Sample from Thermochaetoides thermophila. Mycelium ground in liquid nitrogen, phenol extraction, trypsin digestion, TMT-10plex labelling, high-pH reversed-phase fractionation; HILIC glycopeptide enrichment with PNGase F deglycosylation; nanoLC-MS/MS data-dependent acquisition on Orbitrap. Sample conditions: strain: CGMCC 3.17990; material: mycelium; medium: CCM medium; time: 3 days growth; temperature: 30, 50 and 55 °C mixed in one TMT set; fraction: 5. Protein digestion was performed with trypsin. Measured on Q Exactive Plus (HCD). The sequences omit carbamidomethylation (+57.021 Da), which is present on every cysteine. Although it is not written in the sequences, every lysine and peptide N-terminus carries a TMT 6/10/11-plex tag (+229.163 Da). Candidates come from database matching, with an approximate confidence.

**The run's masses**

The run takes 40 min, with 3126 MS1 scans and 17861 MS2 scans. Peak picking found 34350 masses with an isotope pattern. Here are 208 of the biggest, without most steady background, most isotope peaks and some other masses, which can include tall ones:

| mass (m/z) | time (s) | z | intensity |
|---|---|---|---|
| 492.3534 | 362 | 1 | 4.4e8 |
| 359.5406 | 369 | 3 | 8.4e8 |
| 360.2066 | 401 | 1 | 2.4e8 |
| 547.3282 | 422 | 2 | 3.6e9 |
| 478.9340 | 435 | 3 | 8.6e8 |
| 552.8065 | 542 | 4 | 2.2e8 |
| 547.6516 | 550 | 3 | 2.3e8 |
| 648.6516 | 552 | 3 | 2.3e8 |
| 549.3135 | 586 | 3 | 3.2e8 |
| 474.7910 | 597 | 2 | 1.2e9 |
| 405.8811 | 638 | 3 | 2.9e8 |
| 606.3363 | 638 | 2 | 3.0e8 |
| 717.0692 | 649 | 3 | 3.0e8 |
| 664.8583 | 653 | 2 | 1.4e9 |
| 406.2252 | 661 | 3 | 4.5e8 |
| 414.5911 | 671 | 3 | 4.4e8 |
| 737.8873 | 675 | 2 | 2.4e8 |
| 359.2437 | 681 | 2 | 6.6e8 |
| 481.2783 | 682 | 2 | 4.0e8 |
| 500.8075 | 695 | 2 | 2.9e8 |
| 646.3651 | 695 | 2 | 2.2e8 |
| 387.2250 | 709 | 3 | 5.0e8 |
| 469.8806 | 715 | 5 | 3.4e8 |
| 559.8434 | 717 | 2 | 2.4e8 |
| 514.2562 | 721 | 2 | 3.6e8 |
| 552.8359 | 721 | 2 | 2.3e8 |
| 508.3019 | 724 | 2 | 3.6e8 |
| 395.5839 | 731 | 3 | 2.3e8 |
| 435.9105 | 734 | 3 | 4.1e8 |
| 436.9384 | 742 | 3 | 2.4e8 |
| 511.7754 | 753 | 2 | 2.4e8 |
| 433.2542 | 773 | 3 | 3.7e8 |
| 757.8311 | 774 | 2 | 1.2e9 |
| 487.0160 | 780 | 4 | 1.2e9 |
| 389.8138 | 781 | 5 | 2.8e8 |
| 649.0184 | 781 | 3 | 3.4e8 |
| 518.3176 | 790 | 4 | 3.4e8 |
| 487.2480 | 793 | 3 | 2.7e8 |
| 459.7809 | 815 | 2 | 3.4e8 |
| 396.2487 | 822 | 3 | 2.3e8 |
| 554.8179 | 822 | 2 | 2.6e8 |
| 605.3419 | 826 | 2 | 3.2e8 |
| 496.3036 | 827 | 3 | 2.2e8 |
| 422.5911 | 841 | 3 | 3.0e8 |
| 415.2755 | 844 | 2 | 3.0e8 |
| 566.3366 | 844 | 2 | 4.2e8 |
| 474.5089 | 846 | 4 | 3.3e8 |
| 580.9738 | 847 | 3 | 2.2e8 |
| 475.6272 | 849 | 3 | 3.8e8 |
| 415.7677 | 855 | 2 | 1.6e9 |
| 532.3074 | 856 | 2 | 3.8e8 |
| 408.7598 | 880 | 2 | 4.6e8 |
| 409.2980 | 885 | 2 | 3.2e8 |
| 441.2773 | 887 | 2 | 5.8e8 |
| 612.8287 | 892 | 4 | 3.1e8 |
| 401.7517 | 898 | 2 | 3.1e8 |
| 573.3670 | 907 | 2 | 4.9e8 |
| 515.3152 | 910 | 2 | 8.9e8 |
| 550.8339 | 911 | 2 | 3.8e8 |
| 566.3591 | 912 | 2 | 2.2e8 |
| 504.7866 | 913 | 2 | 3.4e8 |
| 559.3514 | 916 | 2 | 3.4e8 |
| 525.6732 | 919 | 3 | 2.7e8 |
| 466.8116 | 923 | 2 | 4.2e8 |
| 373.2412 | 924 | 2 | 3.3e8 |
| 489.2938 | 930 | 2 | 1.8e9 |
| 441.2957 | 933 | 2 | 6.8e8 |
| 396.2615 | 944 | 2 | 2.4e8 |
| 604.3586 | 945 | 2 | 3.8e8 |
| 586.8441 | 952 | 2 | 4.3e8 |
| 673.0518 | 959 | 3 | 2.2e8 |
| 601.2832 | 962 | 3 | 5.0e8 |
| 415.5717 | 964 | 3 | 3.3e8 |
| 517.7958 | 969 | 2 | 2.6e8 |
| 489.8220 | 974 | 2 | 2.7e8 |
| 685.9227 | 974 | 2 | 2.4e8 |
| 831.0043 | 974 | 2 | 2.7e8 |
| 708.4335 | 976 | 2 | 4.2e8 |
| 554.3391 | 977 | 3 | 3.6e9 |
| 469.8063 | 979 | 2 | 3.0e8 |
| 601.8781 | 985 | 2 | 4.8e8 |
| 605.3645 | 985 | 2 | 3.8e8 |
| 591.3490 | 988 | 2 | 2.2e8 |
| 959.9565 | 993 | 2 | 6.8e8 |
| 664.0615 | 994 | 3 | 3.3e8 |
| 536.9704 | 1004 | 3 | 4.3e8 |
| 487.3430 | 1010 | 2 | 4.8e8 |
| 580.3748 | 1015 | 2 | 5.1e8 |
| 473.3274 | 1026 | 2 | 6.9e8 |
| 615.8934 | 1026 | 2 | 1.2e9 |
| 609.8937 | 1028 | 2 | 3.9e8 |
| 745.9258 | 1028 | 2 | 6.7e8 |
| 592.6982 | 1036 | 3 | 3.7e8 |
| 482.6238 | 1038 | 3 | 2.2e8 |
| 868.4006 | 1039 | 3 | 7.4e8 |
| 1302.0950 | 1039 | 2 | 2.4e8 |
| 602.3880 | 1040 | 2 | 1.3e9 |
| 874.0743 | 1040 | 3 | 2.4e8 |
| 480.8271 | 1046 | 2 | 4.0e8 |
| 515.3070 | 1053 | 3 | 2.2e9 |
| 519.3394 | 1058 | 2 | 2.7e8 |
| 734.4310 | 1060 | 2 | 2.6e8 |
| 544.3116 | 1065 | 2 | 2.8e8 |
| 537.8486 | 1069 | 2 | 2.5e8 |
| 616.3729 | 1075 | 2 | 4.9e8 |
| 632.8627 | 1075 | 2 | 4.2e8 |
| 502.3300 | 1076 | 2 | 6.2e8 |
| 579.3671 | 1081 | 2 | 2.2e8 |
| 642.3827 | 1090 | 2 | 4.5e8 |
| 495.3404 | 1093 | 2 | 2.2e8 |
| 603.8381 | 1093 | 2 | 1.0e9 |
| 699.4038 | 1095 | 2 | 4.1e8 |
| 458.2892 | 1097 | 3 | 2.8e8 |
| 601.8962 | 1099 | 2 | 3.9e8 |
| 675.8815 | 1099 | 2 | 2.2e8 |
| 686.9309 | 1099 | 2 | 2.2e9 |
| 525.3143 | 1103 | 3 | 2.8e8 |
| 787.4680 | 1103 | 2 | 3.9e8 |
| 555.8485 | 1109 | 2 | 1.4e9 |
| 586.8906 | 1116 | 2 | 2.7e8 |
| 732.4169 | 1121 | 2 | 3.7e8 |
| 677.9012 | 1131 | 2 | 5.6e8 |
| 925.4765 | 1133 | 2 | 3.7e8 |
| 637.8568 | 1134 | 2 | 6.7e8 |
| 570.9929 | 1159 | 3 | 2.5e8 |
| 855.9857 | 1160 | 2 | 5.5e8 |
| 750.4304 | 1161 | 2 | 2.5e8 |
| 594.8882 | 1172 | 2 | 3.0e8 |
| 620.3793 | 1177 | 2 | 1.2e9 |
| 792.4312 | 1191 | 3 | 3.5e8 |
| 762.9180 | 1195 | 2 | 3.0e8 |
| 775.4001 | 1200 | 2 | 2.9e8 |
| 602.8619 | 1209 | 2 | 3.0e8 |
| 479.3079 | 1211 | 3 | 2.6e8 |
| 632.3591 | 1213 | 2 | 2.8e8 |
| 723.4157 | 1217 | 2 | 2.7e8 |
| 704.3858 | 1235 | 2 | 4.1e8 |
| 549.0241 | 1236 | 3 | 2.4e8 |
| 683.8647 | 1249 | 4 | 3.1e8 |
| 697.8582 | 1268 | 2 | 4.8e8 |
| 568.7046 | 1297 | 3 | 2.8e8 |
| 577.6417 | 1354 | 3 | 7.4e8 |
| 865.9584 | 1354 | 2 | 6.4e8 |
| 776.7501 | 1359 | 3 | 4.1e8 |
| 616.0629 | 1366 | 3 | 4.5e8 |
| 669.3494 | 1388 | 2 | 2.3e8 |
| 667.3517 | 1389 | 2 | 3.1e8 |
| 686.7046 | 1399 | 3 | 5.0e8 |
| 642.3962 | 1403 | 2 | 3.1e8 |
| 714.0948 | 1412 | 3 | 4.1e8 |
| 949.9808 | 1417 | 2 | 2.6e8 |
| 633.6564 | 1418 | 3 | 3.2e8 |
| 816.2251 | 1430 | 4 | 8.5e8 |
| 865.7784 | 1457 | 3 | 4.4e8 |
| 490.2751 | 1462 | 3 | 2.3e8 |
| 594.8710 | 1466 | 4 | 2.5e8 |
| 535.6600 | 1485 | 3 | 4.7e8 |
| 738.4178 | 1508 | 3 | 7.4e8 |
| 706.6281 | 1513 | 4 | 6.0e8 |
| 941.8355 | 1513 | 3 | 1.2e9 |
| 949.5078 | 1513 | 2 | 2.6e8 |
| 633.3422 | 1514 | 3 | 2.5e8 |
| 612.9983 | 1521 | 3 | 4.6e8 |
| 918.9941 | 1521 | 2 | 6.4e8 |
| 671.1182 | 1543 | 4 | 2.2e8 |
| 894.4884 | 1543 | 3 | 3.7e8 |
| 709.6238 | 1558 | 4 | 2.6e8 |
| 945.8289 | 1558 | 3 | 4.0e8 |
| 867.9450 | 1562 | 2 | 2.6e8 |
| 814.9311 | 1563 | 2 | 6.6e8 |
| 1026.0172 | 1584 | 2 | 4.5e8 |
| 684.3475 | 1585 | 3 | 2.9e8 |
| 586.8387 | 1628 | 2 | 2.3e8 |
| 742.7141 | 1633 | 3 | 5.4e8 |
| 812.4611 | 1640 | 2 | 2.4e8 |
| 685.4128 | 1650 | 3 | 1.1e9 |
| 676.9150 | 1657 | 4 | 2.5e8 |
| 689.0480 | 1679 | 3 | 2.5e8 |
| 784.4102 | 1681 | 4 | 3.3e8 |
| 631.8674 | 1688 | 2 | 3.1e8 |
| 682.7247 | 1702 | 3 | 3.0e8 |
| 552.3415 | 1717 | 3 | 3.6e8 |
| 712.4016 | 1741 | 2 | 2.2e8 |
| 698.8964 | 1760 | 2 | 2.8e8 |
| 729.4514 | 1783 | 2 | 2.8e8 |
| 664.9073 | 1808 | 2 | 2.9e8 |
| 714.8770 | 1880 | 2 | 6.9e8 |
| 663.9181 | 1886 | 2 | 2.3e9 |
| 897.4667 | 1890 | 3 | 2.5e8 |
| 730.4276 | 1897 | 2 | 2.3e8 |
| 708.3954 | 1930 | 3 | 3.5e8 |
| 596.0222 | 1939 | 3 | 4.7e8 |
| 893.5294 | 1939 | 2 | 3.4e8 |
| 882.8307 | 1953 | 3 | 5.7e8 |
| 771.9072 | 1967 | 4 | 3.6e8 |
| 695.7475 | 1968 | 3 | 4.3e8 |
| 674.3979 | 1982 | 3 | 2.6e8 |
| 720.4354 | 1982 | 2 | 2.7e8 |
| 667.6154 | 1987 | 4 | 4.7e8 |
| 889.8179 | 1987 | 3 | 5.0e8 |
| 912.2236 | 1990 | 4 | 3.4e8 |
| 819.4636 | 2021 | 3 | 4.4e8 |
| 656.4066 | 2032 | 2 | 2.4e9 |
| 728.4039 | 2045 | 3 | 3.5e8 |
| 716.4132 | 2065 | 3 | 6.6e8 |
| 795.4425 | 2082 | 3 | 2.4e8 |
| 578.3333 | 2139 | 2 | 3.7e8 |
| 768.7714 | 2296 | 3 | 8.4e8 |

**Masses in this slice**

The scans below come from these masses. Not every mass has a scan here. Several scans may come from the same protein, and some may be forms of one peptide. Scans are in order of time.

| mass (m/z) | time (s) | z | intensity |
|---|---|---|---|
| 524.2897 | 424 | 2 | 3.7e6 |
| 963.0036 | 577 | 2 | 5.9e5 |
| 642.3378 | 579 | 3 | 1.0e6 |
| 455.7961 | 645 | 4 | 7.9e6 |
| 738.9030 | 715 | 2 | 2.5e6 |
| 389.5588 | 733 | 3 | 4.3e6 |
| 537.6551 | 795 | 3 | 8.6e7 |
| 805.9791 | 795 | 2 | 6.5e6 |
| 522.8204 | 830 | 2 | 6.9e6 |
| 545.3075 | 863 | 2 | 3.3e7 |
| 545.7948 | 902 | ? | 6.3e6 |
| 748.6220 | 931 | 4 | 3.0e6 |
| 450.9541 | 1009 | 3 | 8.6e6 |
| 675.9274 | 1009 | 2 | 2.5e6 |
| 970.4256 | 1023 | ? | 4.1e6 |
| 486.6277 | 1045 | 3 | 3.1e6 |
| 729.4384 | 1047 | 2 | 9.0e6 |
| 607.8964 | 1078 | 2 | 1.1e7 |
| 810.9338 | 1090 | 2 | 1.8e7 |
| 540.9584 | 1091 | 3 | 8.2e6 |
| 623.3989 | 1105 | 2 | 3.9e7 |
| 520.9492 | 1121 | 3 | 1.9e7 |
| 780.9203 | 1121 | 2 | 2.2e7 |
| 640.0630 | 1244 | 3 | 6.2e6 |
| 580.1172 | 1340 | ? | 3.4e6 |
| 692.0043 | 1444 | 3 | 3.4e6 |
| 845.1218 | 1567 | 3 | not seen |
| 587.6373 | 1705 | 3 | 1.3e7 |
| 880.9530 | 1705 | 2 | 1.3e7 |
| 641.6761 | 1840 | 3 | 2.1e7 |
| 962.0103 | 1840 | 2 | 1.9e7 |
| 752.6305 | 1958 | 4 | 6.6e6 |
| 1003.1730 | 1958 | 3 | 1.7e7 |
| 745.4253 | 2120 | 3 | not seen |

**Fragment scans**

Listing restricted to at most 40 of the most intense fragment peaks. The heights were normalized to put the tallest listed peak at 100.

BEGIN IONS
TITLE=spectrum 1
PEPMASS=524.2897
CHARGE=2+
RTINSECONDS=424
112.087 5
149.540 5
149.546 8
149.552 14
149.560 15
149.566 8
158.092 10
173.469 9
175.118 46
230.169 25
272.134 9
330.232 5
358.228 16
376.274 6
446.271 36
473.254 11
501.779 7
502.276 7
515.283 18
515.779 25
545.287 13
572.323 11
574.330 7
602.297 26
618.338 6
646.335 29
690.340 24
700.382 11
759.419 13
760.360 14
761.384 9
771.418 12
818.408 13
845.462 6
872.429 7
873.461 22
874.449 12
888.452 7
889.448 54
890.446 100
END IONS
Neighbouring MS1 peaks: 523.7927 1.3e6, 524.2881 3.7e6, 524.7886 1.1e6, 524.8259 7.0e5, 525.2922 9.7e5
Candidate peptides:
1. GSGNTLNR: 0.99
Matched peaks: 175.118 y1; 761.384 y7; 545.287 b4; 646.335 b5; 759.419 b6; 873.461 b7; 158.092 y1-NH3; 272.134 y2-NH3; 618.338 a5; 845.462 a7; 515.283 prec-H2O(2+); 515.779 prec-NH3(2+); 112.087 imm(R-NH3); 230.169 whole tag
Probably mixed in: NEVQATR/2 at m/z 523.79, with 473.254 b2; 572.323 b3; 574.330 y5; 700.382 b4; 771.418 b5

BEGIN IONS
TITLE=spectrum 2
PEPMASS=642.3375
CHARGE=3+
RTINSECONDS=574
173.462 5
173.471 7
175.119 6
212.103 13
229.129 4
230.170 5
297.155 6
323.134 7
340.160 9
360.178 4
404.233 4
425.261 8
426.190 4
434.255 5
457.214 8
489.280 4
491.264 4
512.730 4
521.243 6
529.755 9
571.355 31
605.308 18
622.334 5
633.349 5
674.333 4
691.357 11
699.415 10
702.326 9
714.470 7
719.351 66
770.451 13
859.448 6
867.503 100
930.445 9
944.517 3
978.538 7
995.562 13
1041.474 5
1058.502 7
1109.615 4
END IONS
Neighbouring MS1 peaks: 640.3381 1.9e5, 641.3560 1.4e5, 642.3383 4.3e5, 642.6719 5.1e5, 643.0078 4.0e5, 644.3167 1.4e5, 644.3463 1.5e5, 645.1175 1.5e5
Candidate peptides:
1. SSSNNPNQPAQPVTVR: 0.99
Matched peaks: 175.119 y1; 571.355 y5; 699.415 y6; 770.451 y7; 867.503 y8; 434.255 y8(2+); 995.562 y9; 1109.615 y10; 404.233 b2; 491.264 b3; 605.308 b4; 719.351 b5; 930.445 b7; 1058.502 b8; 978.538 y9-NH3; 489.280 y9-H2O(2+); 702.326 b5-NH3; 1041.474 b8-NH3; 691.357 a5; 212.103 internal NP; 297.155 internal QPA; 340.160 internal PNQ; 230.170 whole tag

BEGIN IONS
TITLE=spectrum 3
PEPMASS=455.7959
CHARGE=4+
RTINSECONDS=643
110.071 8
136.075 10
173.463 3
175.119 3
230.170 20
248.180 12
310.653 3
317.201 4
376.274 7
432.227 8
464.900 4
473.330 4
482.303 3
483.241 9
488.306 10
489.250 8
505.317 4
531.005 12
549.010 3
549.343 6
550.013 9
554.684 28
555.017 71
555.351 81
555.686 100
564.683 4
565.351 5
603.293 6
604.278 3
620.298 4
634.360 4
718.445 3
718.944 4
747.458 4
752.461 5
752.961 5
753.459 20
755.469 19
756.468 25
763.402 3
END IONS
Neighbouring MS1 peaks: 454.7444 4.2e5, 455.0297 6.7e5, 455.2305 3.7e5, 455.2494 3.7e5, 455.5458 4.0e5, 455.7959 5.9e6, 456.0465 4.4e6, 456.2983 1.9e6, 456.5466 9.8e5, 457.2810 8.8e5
Candidate peptides:
1. LKKEEEK: 0.55
2. KKLEEEK: 0.30
Different peptides fit this precursor.
Matched peaks (top candidate): 376.274 y1; 505.317 y2; 634.360 y3; 763.402 y4; 482.303 b6(3+); 230.170 whole tag

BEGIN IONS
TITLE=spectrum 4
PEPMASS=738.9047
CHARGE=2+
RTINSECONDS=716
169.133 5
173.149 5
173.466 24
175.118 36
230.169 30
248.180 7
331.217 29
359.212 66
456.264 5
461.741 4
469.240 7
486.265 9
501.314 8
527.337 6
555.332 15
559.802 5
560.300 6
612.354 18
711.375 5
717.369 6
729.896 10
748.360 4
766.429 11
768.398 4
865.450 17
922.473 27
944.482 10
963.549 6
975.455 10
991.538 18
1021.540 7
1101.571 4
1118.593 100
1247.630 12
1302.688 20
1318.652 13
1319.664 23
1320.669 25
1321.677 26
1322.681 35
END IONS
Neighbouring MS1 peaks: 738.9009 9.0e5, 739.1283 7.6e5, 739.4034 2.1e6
Candidate peptides:
1. EPVGPGPQPVDR: 0.99
Matched peaks: 175.118 y1; 486.265 y4; 711.375 y6; 768.398 y7; 865.450 y8; 922.473 y9; 461.741 y9(2+); 1021.540 y10; 1118.593 y11; 559.802 y11(2+); 359.212 b1; 456.264 b2; 555.332 b3; 612.354 b4; 766.429 b6; 991.538 b8; 1302.688 b11; 469.240 y4-NH3; 1101.571 y11-NH3; 331.217 a1; 527.337 a3; 963.549 a8; 729.896 prec-H2O(2+); 230.169 whole tag; 560.300 y11(2+) M+1

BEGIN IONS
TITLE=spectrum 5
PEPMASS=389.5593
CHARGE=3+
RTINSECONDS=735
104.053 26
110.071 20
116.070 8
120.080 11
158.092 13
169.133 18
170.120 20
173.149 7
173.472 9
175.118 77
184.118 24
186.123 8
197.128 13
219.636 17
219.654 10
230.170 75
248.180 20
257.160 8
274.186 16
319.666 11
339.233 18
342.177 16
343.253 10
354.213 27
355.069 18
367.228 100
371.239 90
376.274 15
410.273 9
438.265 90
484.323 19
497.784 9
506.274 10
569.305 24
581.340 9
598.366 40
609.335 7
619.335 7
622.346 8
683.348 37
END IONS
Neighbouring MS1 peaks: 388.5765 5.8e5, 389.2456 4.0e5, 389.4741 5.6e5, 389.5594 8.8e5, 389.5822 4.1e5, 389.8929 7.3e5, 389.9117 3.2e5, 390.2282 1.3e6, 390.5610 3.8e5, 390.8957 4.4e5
Candidate peptides:
1. HAMNLPVR: 0.99
Matched peaks: 175.118 y1; 274.186 y2; 371.239 y3; 186.123 y3(2+); 484.323 y4; 598.366 y5; 367.228 b1; 184.118 b1(2+); 438.265 b2; 219.636 b2(2+); 569.305 b3; 683.348 b4; 342.177 b4(2+); 158.092 y1-NH3; 257.160 y2-NH3; 354.213 y3-NH3; 581.340 y5-NH3; 339.233 a1; 410.273 a2; 169.133 internal PV-CO; 197.128 internal PV; 104.053 imm(M); 110.071 imm(H); 230.170 whole tag

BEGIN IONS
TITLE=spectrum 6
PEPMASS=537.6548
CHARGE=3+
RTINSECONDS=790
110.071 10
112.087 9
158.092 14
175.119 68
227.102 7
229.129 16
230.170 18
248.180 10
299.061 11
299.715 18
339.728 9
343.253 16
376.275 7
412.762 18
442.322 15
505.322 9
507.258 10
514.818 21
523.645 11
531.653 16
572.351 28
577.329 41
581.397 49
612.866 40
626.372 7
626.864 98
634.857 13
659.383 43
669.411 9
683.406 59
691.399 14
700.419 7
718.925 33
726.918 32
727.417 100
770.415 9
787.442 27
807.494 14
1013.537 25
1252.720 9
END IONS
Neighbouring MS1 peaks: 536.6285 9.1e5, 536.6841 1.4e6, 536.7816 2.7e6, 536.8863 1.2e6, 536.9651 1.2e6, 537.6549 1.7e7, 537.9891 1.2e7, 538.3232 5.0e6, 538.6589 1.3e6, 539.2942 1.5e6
Candidate peptides:
1. LVRPEQSGGVIAR: 0.99
Matched peaks: 175.119 y1; 572.351 y6; 659.383 y7; 787.442 y8; 1013.537 y10; 634.857 y12(2+); 343.253 b1; 442.322 b2; 299.715 b3(2+); 412.762 b5(2+); 577.329 b9(2+); 1252.720 b10; 626.864 b10(2+); 683.406 b11(2+); 718.925 b12(2+); 158.092 y1-NH3; 229.129 y2-NH3; 770.415 y8-NH3; 581.397 b3-NH3; 339.728 b4-NH3(2+); 807.494 b5-NH3; 531.653 prec-H2O(3+); 227.102 internal PE; 112.087 imm(R-NH3); 230.170 whole tag

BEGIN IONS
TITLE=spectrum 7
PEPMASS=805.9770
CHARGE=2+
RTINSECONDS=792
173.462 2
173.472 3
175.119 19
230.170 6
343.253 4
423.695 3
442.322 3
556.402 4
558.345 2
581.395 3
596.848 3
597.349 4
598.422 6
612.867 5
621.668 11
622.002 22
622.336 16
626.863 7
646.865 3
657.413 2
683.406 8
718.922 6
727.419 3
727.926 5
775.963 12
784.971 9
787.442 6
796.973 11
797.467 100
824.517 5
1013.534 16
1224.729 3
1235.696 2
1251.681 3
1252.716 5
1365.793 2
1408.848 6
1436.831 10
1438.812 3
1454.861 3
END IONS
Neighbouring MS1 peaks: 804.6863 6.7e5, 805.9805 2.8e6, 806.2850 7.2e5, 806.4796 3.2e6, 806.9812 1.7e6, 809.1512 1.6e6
Same neutral mass as scan 6, at another charge and at about the same time. Recurring here: scan 6's b2, b10, b10(2+), b11(2+), b12(2+), y1, y8 and y10.
Candidate peptides:
1. LVRPEQSGGVIAR: 0.99
Matched peaks: 175.119 y1; 787.442 y8; 1013.534 y10; 343.253 b1; 442.322 b2; 598.422 b3; 824.517 b5; 1252.716 b10; 626.863 b10(2+); 1365.793 b11; 683.406 b11(2+); 1436.831 b12; 718.922 b12(2+); 1251.681 y12-NH3; 581.395 b3-NH3; 1235.696 b10-NH3; 1224.729 a10; 1408.848 a12; 796.973 prec-H2O(2+); 797.467 prec-NH3(2+); 230.170 whole tag

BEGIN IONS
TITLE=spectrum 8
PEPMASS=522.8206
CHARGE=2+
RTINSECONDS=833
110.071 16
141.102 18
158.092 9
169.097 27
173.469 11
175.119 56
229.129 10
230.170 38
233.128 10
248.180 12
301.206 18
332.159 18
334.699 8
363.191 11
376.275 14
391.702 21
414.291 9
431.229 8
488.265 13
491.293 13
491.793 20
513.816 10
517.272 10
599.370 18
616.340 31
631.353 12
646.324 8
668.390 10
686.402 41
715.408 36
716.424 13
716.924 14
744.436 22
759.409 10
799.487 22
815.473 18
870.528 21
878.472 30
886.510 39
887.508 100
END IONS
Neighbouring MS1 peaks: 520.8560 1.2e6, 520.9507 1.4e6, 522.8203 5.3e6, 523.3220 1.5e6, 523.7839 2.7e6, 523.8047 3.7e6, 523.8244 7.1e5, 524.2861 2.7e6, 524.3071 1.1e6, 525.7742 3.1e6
Candidate peptides:
1. ALGQSLAR: 0.99
Matched peaks: 175.119 y1; 631.353 y6; 744.436 y7; 301.206 b1; 414.291 b2; 599.370 b4; 686.402 b5; 799.487 b6; 870.528 b7; 158.092 y1-NH3; 229.129 y2-NH3; 668.390 b5-H2O; 513.816 prec-H2O(2+); 230.170 whole tag

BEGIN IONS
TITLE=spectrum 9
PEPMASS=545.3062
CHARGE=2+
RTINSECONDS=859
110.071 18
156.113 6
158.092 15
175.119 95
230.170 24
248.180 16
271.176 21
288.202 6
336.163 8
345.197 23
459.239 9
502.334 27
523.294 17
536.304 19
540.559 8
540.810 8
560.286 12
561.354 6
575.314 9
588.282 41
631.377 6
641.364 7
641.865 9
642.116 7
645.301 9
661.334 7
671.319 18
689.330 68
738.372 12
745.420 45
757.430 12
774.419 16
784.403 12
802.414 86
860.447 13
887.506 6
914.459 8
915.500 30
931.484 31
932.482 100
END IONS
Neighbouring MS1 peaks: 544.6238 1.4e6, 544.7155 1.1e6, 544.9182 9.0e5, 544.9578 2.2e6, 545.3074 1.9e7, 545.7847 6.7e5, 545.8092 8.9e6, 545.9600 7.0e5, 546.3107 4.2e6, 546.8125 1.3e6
Candidate peptides:
1. DNETLLR: 0.99
Matched peaks: 175.119 y1; 288.202 y2; 502.334 y4; 631.377 y5; 745.420 y6; 345.197 b1; 459.239 b2; 588.282 b3; 689.330 b4; 802.414 b5; 915.500 b6; 158.092 y1-NH3; 271.176 y2-NH3; 671.319 b4-H2O; 784.403 b5-H2O; 560.286 a3; 661.334 a4; 774.419 a5; 887.506 a6; 536.304 prec-H2O(2+); 230.170 whole tag

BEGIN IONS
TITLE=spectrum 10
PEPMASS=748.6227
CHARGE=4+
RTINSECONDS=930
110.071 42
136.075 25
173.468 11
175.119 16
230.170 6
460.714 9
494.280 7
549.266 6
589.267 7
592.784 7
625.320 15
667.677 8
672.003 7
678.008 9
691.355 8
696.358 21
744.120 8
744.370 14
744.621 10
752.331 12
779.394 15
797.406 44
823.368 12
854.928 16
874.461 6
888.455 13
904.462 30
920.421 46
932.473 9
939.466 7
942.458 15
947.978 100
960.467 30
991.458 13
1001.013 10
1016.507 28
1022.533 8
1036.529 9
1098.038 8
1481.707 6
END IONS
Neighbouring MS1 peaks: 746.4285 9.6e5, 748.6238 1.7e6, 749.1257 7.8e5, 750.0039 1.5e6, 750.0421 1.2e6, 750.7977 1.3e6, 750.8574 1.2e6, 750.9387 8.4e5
Candidate peptides:
1. TYMATYHSVARPPAPQAPAYNANDR: 0.99
Matched peaks: 175.119 y1; 589.267 y5; 752.331 y6; 823.368 y7; 920.421 y8; 460.714 y8(2+); 991.458 y9; 1481.707 y14; 854.928 y16(2+); 904.462 y17(2+); 947.978 y18(2+); 1016.507 y19(2+); 678.008 y19(3+); 1098.038 y20(2+); 494.280 b2; 625.320 b3; 696.358 b4; 797.406 b5; 960.467 b6; 549.266 b7(2+); 592.784 b8(2+); 888.455 b14(2+); 1001.013 b16(2+); 667.677 b16(3+); 1036.529 b17(2+); 691.355 b17(3+); 939.466 y18-NH3(2+); 779.394 b5-H2O; 942.458 b6-H2O; 932.473 a6; 744.120 prec-H2O(4+); 744.370 prec-NH3(4+); 110.071 imm(H); 136.075 imm(Y); 230.170 whole tag; 744.621 prec-NH3(4+) M+1

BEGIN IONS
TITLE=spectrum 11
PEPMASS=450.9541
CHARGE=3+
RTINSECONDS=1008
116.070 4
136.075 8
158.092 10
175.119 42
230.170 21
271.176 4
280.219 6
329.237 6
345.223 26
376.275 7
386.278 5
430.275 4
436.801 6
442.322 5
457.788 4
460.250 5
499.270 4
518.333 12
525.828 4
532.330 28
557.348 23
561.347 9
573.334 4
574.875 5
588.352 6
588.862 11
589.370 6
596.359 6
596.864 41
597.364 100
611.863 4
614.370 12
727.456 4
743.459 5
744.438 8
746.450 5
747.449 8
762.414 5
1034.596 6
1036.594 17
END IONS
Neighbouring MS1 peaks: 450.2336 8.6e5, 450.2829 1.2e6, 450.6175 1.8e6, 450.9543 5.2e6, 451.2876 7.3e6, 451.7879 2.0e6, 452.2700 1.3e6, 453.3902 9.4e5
Candidate peptides:
1. AKLEYLR: 0.95
Matched peaks: 175.119 y1; 525.828 y6(2+); 386.278 b3(2+); 532.330 b5(2+); 158.092 y1-NH3; 271.176 y2-NH3; 136.075 imm(Y); 230.170 whole tag

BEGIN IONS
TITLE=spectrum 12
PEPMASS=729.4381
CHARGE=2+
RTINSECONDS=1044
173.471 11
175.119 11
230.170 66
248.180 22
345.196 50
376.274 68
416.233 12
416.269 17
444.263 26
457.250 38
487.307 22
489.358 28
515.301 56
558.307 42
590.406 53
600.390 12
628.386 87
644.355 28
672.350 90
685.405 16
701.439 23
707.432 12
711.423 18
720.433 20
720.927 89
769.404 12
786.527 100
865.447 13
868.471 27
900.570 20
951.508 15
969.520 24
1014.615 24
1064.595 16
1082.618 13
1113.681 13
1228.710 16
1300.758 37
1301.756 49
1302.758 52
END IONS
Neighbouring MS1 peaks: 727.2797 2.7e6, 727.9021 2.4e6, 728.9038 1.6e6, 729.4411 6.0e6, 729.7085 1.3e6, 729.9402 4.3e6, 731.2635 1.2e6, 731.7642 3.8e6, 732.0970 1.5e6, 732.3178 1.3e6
Candidate peptides:
1. DVNNPVTIK: 0.99
Matched peaks: 376.274 y1; 489.358 y2; 590.406 y3; 786.527 y5; 900.570 y6; 1014.615 y7; 1113.681 y8; 345.196 b1; 444.263 b2; 558.307 b3; 672.350 b4; 769.404 b5; 868.471 b6; 969.520 b7; 951.508 b7-H2O; 1064.595 b8-H2O; 416.269 a2; 644.355 a4; 720.433 prec-H2O(2+); 720.927 prec-NH3(2+); 230.170 whole tag

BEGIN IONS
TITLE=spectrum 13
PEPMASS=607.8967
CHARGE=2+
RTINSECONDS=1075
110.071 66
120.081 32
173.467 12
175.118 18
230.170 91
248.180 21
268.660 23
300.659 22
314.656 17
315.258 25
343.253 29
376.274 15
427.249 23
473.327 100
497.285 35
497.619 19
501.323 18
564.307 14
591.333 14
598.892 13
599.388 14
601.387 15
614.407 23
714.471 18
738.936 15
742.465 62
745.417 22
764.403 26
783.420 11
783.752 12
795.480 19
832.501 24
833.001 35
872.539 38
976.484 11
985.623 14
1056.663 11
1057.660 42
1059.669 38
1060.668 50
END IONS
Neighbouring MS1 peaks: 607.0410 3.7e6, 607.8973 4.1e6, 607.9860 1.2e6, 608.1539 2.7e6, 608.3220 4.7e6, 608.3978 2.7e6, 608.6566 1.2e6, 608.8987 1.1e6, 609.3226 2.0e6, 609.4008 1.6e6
Candidate peptides:
1. IGTLQPK: 0.99
Matched peaks: 376.274 y1; 473.327 y2; 601.387 y3; 714.471 y4; 872.539 y6; 343.253 b1; 501.323 b3; 614.407 b4; 742.465 b5; 315.258 a1; 598.892 prec-H2O(2+); 599.388 prec-NH3(2+); 230.170 whole tag

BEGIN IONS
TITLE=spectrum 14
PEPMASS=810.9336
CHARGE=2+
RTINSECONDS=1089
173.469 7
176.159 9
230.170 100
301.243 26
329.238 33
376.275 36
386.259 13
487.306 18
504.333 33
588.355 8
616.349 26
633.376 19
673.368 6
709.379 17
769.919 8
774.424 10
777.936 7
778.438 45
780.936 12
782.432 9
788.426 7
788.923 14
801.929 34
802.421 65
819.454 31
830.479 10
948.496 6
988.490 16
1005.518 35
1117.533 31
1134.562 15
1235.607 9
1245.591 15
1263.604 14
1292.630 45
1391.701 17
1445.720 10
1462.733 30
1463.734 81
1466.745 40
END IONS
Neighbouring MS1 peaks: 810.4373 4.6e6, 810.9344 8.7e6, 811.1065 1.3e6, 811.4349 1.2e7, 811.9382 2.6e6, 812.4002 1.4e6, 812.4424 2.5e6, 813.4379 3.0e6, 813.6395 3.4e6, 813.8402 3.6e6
Candidate peptides:
1. VGTEGEWEQK: 0.99
Matched peaks: 376.275 y1; 504.333 y2; 633.376 y3; 819.454 y4; 948.496 y5; 1005.518 y6; 1134.562 y7; 1235.607 y8; 1292.630 y9; 329.238 b1; 386.259 b2; 487.306 b3; 616.349 b4; 673.368 b5; 988.490 b7; 1117.533 b8; 1245.591 b9; 301.243 a1; 588.355 a4; 801.929 prec-H2O(2+); 230.170 whole tag

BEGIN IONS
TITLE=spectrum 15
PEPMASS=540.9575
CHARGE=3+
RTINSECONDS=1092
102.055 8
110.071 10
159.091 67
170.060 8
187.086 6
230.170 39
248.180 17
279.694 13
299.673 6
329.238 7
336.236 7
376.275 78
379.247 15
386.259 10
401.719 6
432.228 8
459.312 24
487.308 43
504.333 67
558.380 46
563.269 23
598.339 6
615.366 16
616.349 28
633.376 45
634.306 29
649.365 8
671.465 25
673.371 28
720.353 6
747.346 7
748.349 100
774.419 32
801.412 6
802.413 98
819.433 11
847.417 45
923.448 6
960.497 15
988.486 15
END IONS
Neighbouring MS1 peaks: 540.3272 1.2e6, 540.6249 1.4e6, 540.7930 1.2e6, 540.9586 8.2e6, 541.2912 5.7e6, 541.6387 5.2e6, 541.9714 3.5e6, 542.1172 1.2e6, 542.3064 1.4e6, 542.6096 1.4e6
The same neutral mass as scan 14, in a different charge state and at about the same time. The peaks in common include that scan's b2, b3, b4, b5, b7, y1, y2 and y3.
Candidate peptides:
1. VGTEGEWEQK: 0.99
Matched peaks: 376.275 y1; 504.333 y2; 633.376 y3; 329.238 b1; 386.259 b2; 487.308 b3; 616.349 b4; 673.371 b5; 802.413 b6; 988.486 b7; 615.366 y3-H2O; 401.719 y4-NH3(2+); 598.339 b4-H2O; 459.312 a3; 774.419 a6; 960.497 a7; 102.055 imm(E); 159.091 imm(W); 230.170 whole tag

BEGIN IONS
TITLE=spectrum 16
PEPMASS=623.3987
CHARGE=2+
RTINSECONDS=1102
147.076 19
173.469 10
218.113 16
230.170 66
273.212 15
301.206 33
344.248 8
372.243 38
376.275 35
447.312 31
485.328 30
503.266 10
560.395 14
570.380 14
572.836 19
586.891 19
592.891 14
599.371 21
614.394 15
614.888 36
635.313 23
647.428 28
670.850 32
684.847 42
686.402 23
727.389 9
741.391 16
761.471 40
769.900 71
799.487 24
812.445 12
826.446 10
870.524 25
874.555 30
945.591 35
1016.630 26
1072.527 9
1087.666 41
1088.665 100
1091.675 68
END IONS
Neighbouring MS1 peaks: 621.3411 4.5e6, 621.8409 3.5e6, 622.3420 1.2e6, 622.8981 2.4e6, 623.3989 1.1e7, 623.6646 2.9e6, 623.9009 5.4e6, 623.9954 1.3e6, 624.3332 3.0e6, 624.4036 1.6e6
Candidate peptides:
1. AALNSLAK: 0.99
Matched peaks: 376.275 y1; 447.312 y2; 560.395 y3; 647.428 y4; 761.471 y5; 874.555 y6; 945.591 y7; 301.206 b1; 372.243 b2; 485.328 b3; 599.371 b4; 686.402 b5; 799.487 b6; 870.524 b7; 273.212 a1; 344.248 a2; 614.394 prec-H2O(2+); 614.888 prec-NH3(2+); 230.170 whole tag

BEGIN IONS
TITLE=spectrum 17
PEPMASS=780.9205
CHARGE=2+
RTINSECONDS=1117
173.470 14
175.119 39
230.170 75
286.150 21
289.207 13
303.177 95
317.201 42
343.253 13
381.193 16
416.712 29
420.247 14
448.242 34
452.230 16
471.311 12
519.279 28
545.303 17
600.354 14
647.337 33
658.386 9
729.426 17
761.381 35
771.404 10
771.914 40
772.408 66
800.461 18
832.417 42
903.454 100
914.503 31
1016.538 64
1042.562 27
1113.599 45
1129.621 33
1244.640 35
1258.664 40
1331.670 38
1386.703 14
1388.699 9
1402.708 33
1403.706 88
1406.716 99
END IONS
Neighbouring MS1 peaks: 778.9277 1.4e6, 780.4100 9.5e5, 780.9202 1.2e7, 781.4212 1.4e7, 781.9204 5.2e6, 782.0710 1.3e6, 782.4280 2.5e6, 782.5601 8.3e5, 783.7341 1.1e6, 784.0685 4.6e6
Candidate peptides:
1. SMAQNAAILEQR: 0.99
Matched peaks: 175.119 y1; 303.177 y2; 545.303 y4; 658.386 y5; 729.426 y6; 800.461 y7; 914.503 y8; 1042.562 y9; 1113.599 y10; 1244.640 y11; 317.201 b1; 448.242 b2; 519.279 b3; 647.337 b4; 761.381 b5; 832.417 b6; 903.454 b7; 1016.538 b8; 1129.621 b9; 1258.664 b10; 286.150 y2-NH3; 289.207 a1; 420.247 a2; 771.914 prec-H2O(2+); 772.408 prec-NH3(2+); 230.170 whole tag

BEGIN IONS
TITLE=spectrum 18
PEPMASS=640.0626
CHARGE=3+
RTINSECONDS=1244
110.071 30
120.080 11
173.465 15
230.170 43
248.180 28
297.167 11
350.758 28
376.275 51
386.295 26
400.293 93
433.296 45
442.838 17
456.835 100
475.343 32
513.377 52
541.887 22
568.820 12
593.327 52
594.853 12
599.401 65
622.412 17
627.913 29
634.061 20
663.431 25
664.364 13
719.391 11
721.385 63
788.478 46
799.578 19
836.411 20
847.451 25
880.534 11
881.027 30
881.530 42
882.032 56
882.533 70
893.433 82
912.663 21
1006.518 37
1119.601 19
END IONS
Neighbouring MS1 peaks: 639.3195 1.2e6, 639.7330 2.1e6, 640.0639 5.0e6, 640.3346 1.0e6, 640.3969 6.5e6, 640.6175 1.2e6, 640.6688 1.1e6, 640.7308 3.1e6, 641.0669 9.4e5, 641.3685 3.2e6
Candidate peptides:
1. KLVLLGDGACGK: 0.50
2. KLVIIGDGACGK: 0.50
Mass alone cannot separate the I and L versions.
Matched peaks (top candidate): 376.275 y1; 433.296 y2; 593.327 y3; 297.167 y3(2+); 664.364 y4; 721.385 y5; 836.411 y6; 893.433 y7; 1006.518 y8; 1119.601 y9; 350.758 b2(2+); 799.578 b3; 400.293 b3(2+); 912.663 b4; 456.835 b4(2+); 513.377 b5(2+); 541.887 b6(2+); 599.401 b7(2+); 627.913 b8(2+); 663.431 b9(2+); 634.061 prec-H2O(3+); 230.170 whole tag

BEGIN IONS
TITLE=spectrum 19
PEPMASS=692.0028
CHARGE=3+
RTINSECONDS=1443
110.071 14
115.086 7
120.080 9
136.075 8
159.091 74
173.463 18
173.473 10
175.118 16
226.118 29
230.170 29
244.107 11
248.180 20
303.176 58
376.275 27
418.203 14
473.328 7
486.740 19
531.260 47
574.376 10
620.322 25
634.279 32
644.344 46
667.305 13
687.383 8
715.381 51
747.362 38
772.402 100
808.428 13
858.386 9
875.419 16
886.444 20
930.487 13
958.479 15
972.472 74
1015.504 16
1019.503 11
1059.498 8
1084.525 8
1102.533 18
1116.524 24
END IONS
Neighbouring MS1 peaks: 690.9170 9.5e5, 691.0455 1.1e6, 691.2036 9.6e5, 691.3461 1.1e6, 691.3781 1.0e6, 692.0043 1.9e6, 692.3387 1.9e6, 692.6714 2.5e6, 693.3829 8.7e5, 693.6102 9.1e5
Candidate peptides:
1. DADLAGWGSPQLTDDQR: 0.99
Matched peaks: 175.118 y1; 303.176 y2; 418.203 y3; 634.279 y5; 747.362 y6; 875.419 y7; 972.472 y8; 486.740 y8(2+); 1059.498 y9; 1116.524 y10; 531.260 b3; 644.344 b4; 715.381 b5; 772.402 b6; 958.479 b7; 1015.504 b8; 1102.533 b9; 858.386 y7-NH3; 1084.525 b9-H2O; 687.383 a5; 930.487 a7; 226.118 internal PQ; 244.107 internal GW; 159.091 imm(W); 230.170 whole tag

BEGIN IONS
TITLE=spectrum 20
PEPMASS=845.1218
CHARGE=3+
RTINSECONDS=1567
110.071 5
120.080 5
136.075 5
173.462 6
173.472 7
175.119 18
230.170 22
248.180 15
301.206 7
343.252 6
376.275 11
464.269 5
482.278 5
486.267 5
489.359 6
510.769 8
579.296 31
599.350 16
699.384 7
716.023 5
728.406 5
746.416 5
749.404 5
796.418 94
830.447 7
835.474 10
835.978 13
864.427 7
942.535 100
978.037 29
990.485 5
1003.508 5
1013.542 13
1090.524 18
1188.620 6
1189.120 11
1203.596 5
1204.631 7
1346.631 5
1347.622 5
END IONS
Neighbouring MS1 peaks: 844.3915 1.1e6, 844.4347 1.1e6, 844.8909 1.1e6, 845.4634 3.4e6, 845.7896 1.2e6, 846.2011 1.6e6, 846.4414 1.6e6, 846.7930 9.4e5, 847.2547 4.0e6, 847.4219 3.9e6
Candidate peptides:
1. AYN[Deamidated]AVDRPVIFDPVGAGATTIR: 0.90
Matched peaks: 175.119 y1; 746.416 y8; 942.535 y10; 1204.631 y12; 835.474 y16(2+); 978.037 y19(2+); 301.206 b1; 464.269 b2; 579.296 b3; 749.404 b5; 864.427 b6; 510.769 b7(2+); 796.418 b12(2+); 728.406 y8-H2O; 1003.508 b7-NH3; 1013.542 b18-H2O(2+); 120.080 imm(F); 136.075 imm(Y); 230.170 whole tag; 835.978 y16(2+) M+1

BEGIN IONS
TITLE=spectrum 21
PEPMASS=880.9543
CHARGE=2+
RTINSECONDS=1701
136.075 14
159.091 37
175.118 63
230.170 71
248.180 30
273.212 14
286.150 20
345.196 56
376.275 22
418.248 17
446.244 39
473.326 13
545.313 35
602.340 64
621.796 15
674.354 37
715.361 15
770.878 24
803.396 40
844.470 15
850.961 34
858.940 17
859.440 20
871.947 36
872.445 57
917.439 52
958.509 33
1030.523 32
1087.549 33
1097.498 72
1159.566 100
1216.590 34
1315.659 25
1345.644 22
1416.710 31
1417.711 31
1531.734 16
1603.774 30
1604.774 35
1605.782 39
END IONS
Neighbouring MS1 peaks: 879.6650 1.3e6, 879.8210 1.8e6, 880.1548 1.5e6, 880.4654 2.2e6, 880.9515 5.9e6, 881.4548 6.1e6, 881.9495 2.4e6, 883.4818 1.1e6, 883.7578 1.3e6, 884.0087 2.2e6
Candidate peptides:
1. DTVEENLEWLQR: 0.99
Matched peaks: 175.118 y1; 602.340 y4; 844.470 y6; 958.509 y7; 1087.549 y8; 1216.590 y9; 1315.659 y10; 1416.710 y11; 345.196 b1; 446.244 b2; 545.313 b3; 674.354 b4; 803.396 b5; 917.439 b6; 1030.523 b7; 1159.566 b8; 1345.644 b9; 286.150 y2-NH3; 418.248 a2; 871.947 prec-H2O(2+); 872.445 prec-NH3(2+); 159.091 imm(W); 230.170 whole tag; 1417.711 y11 M+1

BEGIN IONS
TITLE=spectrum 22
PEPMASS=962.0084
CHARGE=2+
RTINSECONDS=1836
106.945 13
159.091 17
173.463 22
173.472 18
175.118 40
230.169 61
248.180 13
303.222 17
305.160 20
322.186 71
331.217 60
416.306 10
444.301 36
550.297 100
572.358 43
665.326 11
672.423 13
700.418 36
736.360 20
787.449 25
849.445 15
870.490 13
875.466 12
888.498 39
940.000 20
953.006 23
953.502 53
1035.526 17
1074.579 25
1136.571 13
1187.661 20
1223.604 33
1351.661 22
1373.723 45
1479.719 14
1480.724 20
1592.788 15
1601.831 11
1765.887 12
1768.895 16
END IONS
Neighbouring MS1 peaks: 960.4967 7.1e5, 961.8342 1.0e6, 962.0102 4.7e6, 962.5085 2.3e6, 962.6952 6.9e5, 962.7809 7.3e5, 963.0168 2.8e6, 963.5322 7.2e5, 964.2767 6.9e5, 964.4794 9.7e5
Candidate peptides:
1. TLQQSTWIADVEFR: 0.99
Matched peaks: 175.118 y1; 322.186 y2; 550.297 y4; 665.326 y5; 736.360 y6; 849.445 y7; 1035.526 y8; 1136.571 y9; 1223.604 y10; 1351.661 y11; 1479.719 y12; 331.217 b1; 444.301 b2; 572.358 b3; 700.418 b4; 787.449 b5; 888.498 b6; 1074.579 b7; 1187.661 b8; 1373.723 b10; 1601.831 b12; 305.160 y2-NH3; 870.490 b6-H2O; 303.222 a1; 416.306 a2; 672.423 a4; 953.006 prec-H2O(2+); 953.502 prec-NH3(2+); 159.091 imm(W); 230.169 whole tag; 1480.724 y12 M+1

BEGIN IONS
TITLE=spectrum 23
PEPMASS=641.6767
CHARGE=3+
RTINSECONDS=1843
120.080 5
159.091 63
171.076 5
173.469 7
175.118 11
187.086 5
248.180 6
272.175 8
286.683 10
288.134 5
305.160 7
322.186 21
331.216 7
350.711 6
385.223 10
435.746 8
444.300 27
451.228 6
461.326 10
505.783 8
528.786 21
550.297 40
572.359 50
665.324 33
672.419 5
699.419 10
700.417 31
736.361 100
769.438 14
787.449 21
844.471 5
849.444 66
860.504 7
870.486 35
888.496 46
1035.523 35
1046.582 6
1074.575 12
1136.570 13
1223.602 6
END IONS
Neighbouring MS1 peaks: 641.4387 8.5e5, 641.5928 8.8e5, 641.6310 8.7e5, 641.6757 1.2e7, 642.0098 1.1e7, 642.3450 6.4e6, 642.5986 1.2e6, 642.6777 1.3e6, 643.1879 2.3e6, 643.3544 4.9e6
The same neutral mass as scan 22, at another charge and at about the same time. Recurring here: scan 22's y2, y4, y5, y6, y7, y8, y9 and y10.
Candidate peptides:
1. TLQQSTWIADVEFR: 0.99
Matched peaks: 175.118 y1; 322.186 y2; 451.228 y3; 550.297 y4; 665.324 y5; 736.361 y6; 849.444 y7; 1035.523 y8; 1136.570 y9; 1223.602 y10; 331.216 b1; 444.300 b2; 572.359 b3; 700.417 b4; 787.449 b5; 888.496 b6; 1074.575 b7; 305.160 y2-NH3; 769.438 b5-H2O; 870.486 b6-H2O; 672.419 a4; 860.504 a6; 1046.582 a7; 288.134 internal TW; 120.080 imm(F); 159.091 imm(W)

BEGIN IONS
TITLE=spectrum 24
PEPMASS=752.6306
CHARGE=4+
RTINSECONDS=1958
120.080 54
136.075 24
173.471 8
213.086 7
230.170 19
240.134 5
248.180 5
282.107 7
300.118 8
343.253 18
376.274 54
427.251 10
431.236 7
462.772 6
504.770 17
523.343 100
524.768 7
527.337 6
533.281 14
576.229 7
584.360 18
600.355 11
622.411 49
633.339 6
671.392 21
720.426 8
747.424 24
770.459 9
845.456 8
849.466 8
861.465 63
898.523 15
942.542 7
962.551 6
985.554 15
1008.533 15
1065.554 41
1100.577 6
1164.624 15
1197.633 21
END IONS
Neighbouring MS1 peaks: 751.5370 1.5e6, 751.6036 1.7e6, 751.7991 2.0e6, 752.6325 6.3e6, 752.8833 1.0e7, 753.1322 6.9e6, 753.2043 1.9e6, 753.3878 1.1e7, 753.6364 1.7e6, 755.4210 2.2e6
Candidate peptides:
1. LPSGYNFGVTASSADNPDSFEVFK: 0.99
Matched peaks: 376.274 y1; 523.343 y2; 622.411 y3; 898.523 y5; 985.554 y6; 1100.577 y7; 1197.633 y8; 343.253 b1; 527.337 b3; 584.360 b4; 747.424 b5; 861.465 b6; 1008.533 b7; 1065.554 b8; 1164.624 b9; 213.086 internal PD; 282.107 internal PDS-H2O; 300.118 internal PDS; 576.229 internal PDSFE; 120.080 imm(F); 136.075 imm(Y); 230.170 whole tag

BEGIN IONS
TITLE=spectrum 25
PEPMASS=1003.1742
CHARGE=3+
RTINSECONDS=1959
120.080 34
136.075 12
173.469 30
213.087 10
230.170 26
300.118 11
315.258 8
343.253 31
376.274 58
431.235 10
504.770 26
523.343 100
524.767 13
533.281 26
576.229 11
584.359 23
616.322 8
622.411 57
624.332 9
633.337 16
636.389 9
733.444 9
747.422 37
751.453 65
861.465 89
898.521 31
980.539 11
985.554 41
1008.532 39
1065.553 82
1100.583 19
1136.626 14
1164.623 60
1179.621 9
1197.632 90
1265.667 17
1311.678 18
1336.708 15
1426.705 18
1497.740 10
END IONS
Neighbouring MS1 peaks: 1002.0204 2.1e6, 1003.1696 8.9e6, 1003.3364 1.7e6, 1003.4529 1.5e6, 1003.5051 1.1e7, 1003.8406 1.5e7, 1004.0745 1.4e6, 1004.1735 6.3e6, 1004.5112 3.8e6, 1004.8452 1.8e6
Same neutral mass as scan 24, at another charge and at about the same time. Shared peaks include scan 24's b9, y1, y2, y3, y5, y6, y7 and y8.
Candidate peptides:
1. LPSGYNFGVTASSADNPDSFEVFK: 0.99
Matched peaks: 376.274 y1; 523.343 y2; 622.411 y3; 751.453 y4; 898.521 y5; 985.554 y6; 1100.583 y7; 1197.632 y8; 1311.678 y9; 1426.705 y10; 1497.740 y11; 343.253 b1; 584.359 b4; 747.422 b5; 861.465 b6; 1008.532 b7; 1065.553 b8; 1164.623 b9; 1265.667 b10; 1336.708 b11; 733.444 y4-H2O; 1179.621 y8-H2O; 315.258 a1; 980.539 a7; 1136.626 a9; 213.087 internal PD; 300.118 internal PDS; 576.229 internal PDSFE; 120.080 imm(F); 136.075 imm(Y); 230.170 whole tag

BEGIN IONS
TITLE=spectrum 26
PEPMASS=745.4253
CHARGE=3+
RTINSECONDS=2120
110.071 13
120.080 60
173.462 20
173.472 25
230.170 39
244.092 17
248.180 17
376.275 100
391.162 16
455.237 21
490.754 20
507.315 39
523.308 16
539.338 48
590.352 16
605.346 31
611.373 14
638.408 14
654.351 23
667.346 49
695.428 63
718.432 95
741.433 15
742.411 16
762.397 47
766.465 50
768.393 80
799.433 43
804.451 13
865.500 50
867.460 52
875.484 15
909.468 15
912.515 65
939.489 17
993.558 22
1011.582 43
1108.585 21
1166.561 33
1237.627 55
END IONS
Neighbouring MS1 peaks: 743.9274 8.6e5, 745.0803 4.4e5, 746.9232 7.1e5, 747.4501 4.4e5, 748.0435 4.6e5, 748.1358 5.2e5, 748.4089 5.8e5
Candidate peptides:
1. NGPLMGIVQDTLAGVYK: 0.99
Matched peaks: 376.275 y1; 539.338 y2; 638.408 y3; 695.428 y4; 766.465 y5; 611.373 b4; 742.411 b5; 799.433 b6; 912.515 b7; 1011.582 b8; 244.092 internal QD; 230.170 whole tag

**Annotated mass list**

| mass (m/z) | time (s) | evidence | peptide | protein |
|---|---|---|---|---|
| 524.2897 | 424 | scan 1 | GSGNTLNR | TAP42-like protein (G0S579) |
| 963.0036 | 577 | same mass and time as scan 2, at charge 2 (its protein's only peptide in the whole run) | SSSNNPNQPAQPVTVR | Peroxisomal ATPase PEX6 (G0SCN5) (rests on one peptide) |
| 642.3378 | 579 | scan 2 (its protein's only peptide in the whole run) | SSSNNPNQPAQPVTVR | Peroxisomal ATPase PEX6 (G0SCN5) (rests on one peptide) |
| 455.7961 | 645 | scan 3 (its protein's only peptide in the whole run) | LKKEEEK (uncertain) | Actin cytoskeleton-regulatory complex protein PAN1 (G0S4R3), if the peptide is right (rests on one peptide) |
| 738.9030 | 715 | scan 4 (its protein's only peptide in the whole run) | EPVGPGPQPVDR | SANT domain-containing protein (G0S219) (rests on one peptide) |
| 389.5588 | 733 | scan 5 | HAMNLPVR | Ribosomal protein s13-like protein (G0S836) |
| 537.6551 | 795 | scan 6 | LVRPEQSGGVIAR | Uncharacterized protein (G0S149) |
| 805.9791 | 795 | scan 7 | LVRPEQSGGVIAR | Uncharacterized protein (G0S149) |
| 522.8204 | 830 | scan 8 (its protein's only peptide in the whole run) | ALGQSLAR | Oxidoreductase-like protein (G0RY71) (rests on one peptide) |
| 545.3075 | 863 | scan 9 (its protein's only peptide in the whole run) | DNETLLR | Methyltransferase domain-containing protein (G0S3S1) (rests on one peptide) |
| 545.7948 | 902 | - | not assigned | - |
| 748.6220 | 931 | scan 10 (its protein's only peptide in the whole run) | TYMATYHSVARPPAPQAPAYNANDR | Peptidyl-prolyl cis-trans isomerase (G0S3M2) (rests on one peptide) |
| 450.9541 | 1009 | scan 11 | AKLEYLR | TAP42-like protein (G0S579) |
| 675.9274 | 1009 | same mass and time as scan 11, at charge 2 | AKLEYLR | TAP42-like protein (G0S579) |
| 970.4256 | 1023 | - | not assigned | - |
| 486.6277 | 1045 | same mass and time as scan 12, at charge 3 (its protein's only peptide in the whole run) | DVNNPVTIK | Rhamnogalacturonate lyase (G0S9N0) (rests on one peptide) |
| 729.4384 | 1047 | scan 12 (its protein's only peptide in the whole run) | DVNNPVTIK | Rhamnogalacturonate lyase (G0S9N0) (rests on one peptide) |
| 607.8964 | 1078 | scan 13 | IGTLQPK | Ribosomal protein s13-like protein (G0S836) |
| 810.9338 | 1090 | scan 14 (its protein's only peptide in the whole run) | VGTEGEWEQK | Autophagy-related protein 27 (G0RYL7) (rests on one peptide) |
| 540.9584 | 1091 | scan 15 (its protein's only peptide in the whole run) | VGTEGEWEQK | Autophagy-related protein 27 (G0RYL7) (rests on one peptide) |
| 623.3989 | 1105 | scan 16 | AALNSLAK | Uncharacterized protein (G0S149) |
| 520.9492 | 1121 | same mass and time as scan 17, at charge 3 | SMAQNAAILEQR | L-type lectin-like domain-containing protein (G0S5M0) |
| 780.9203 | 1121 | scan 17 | SMAQNAAILEQR | L-type lectin-like domain-containing protein (G0S5M0) |
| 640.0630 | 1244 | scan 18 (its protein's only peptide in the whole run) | KLVLLGDGACGK (I or L uncertain) | GTP-binding protein RHO3 (G0RZ01) (rests on one peptide) |
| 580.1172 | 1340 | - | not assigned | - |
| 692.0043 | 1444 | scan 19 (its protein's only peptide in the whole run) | DADLAGWGSPQLTDDQR | Sec39 domain-containing protein (G0SG47) (rests on one peptide) |
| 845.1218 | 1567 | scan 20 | AYN[Deamidated]AVDRPVIFDPVGAGATTIR | Thiamine biosynthetic bifunctional enzyme-like protein (G0S545) |
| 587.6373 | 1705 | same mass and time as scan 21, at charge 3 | DTVEENLEWLQR | Thiamine biosynthetic bifunctional enzyme-like protein (G0S545) |
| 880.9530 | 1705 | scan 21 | DTVEENLEWLQR | Thiamine biosynthetic bifunctional enzyme-like protein (G0S545) |
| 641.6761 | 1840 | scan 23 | TLQQSTWIADVEFR | L-type lectin-like domain-containing protein (G0S5M0) |
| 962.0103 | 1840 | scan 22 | TLQQSTWIADVEFR | L-type lectin-like domain-containing protein (G0S5M0) |
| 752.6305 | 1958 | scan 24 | LPSGYNFGVTASSADNPDSFEVFK | L-type lectin-like domain-containing protein (G0S5M0) |
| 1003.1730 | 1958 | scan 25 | LPSGYNFGVTASSADNPDSFEVFK | L-type lectin-like domain-containing protein (G0S5M0) |
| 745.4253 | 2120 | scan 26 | NGPLMGIVQDTLAGVYK | DNA-directed RNA polymerase subunit (G0SCU7) |

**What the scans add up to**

- Scans 1 and 11: 2 peptides of TAP42-like protein (CTHT_0032550, G0S579, Chaetomium thermophilum). These scans cover residues 165-171 and 371-378 of its 379 residues.
- Scans 5 and 13: 2 peptides of Ribosomal protein s13-like protein (CTHT_0029240, G0S836, Chaetomium thermophilum). These scans cover residues 45-51 and 91-98 of its 119 residues.
- Scans 6, 7 and 16: 2 peptides of Uncharacterized protein (CTHT_0012340, G0S149, Chaetomium thermophilum). These scans cover residues 100-107 and 158-170 of its 196 residues.
- Scans 17, 22, 23, 24 and 25: 3 peptides of L-type lectin-like domain-containing protein (CTHT_0024750, G0S5M0, Chaetomium thermophilum). These scans cover residues 80-93, 208-231 and 328-339 of its 453 residues.
- Scans 20 and 21: 2 peptides of Thiamine biosynthetic bifunctional enzyme-like protein (CTHT_0024040, G0S545, Chaetomium thermophilum). These scans cover residues 346-367 and 525-536 of its 546 residues.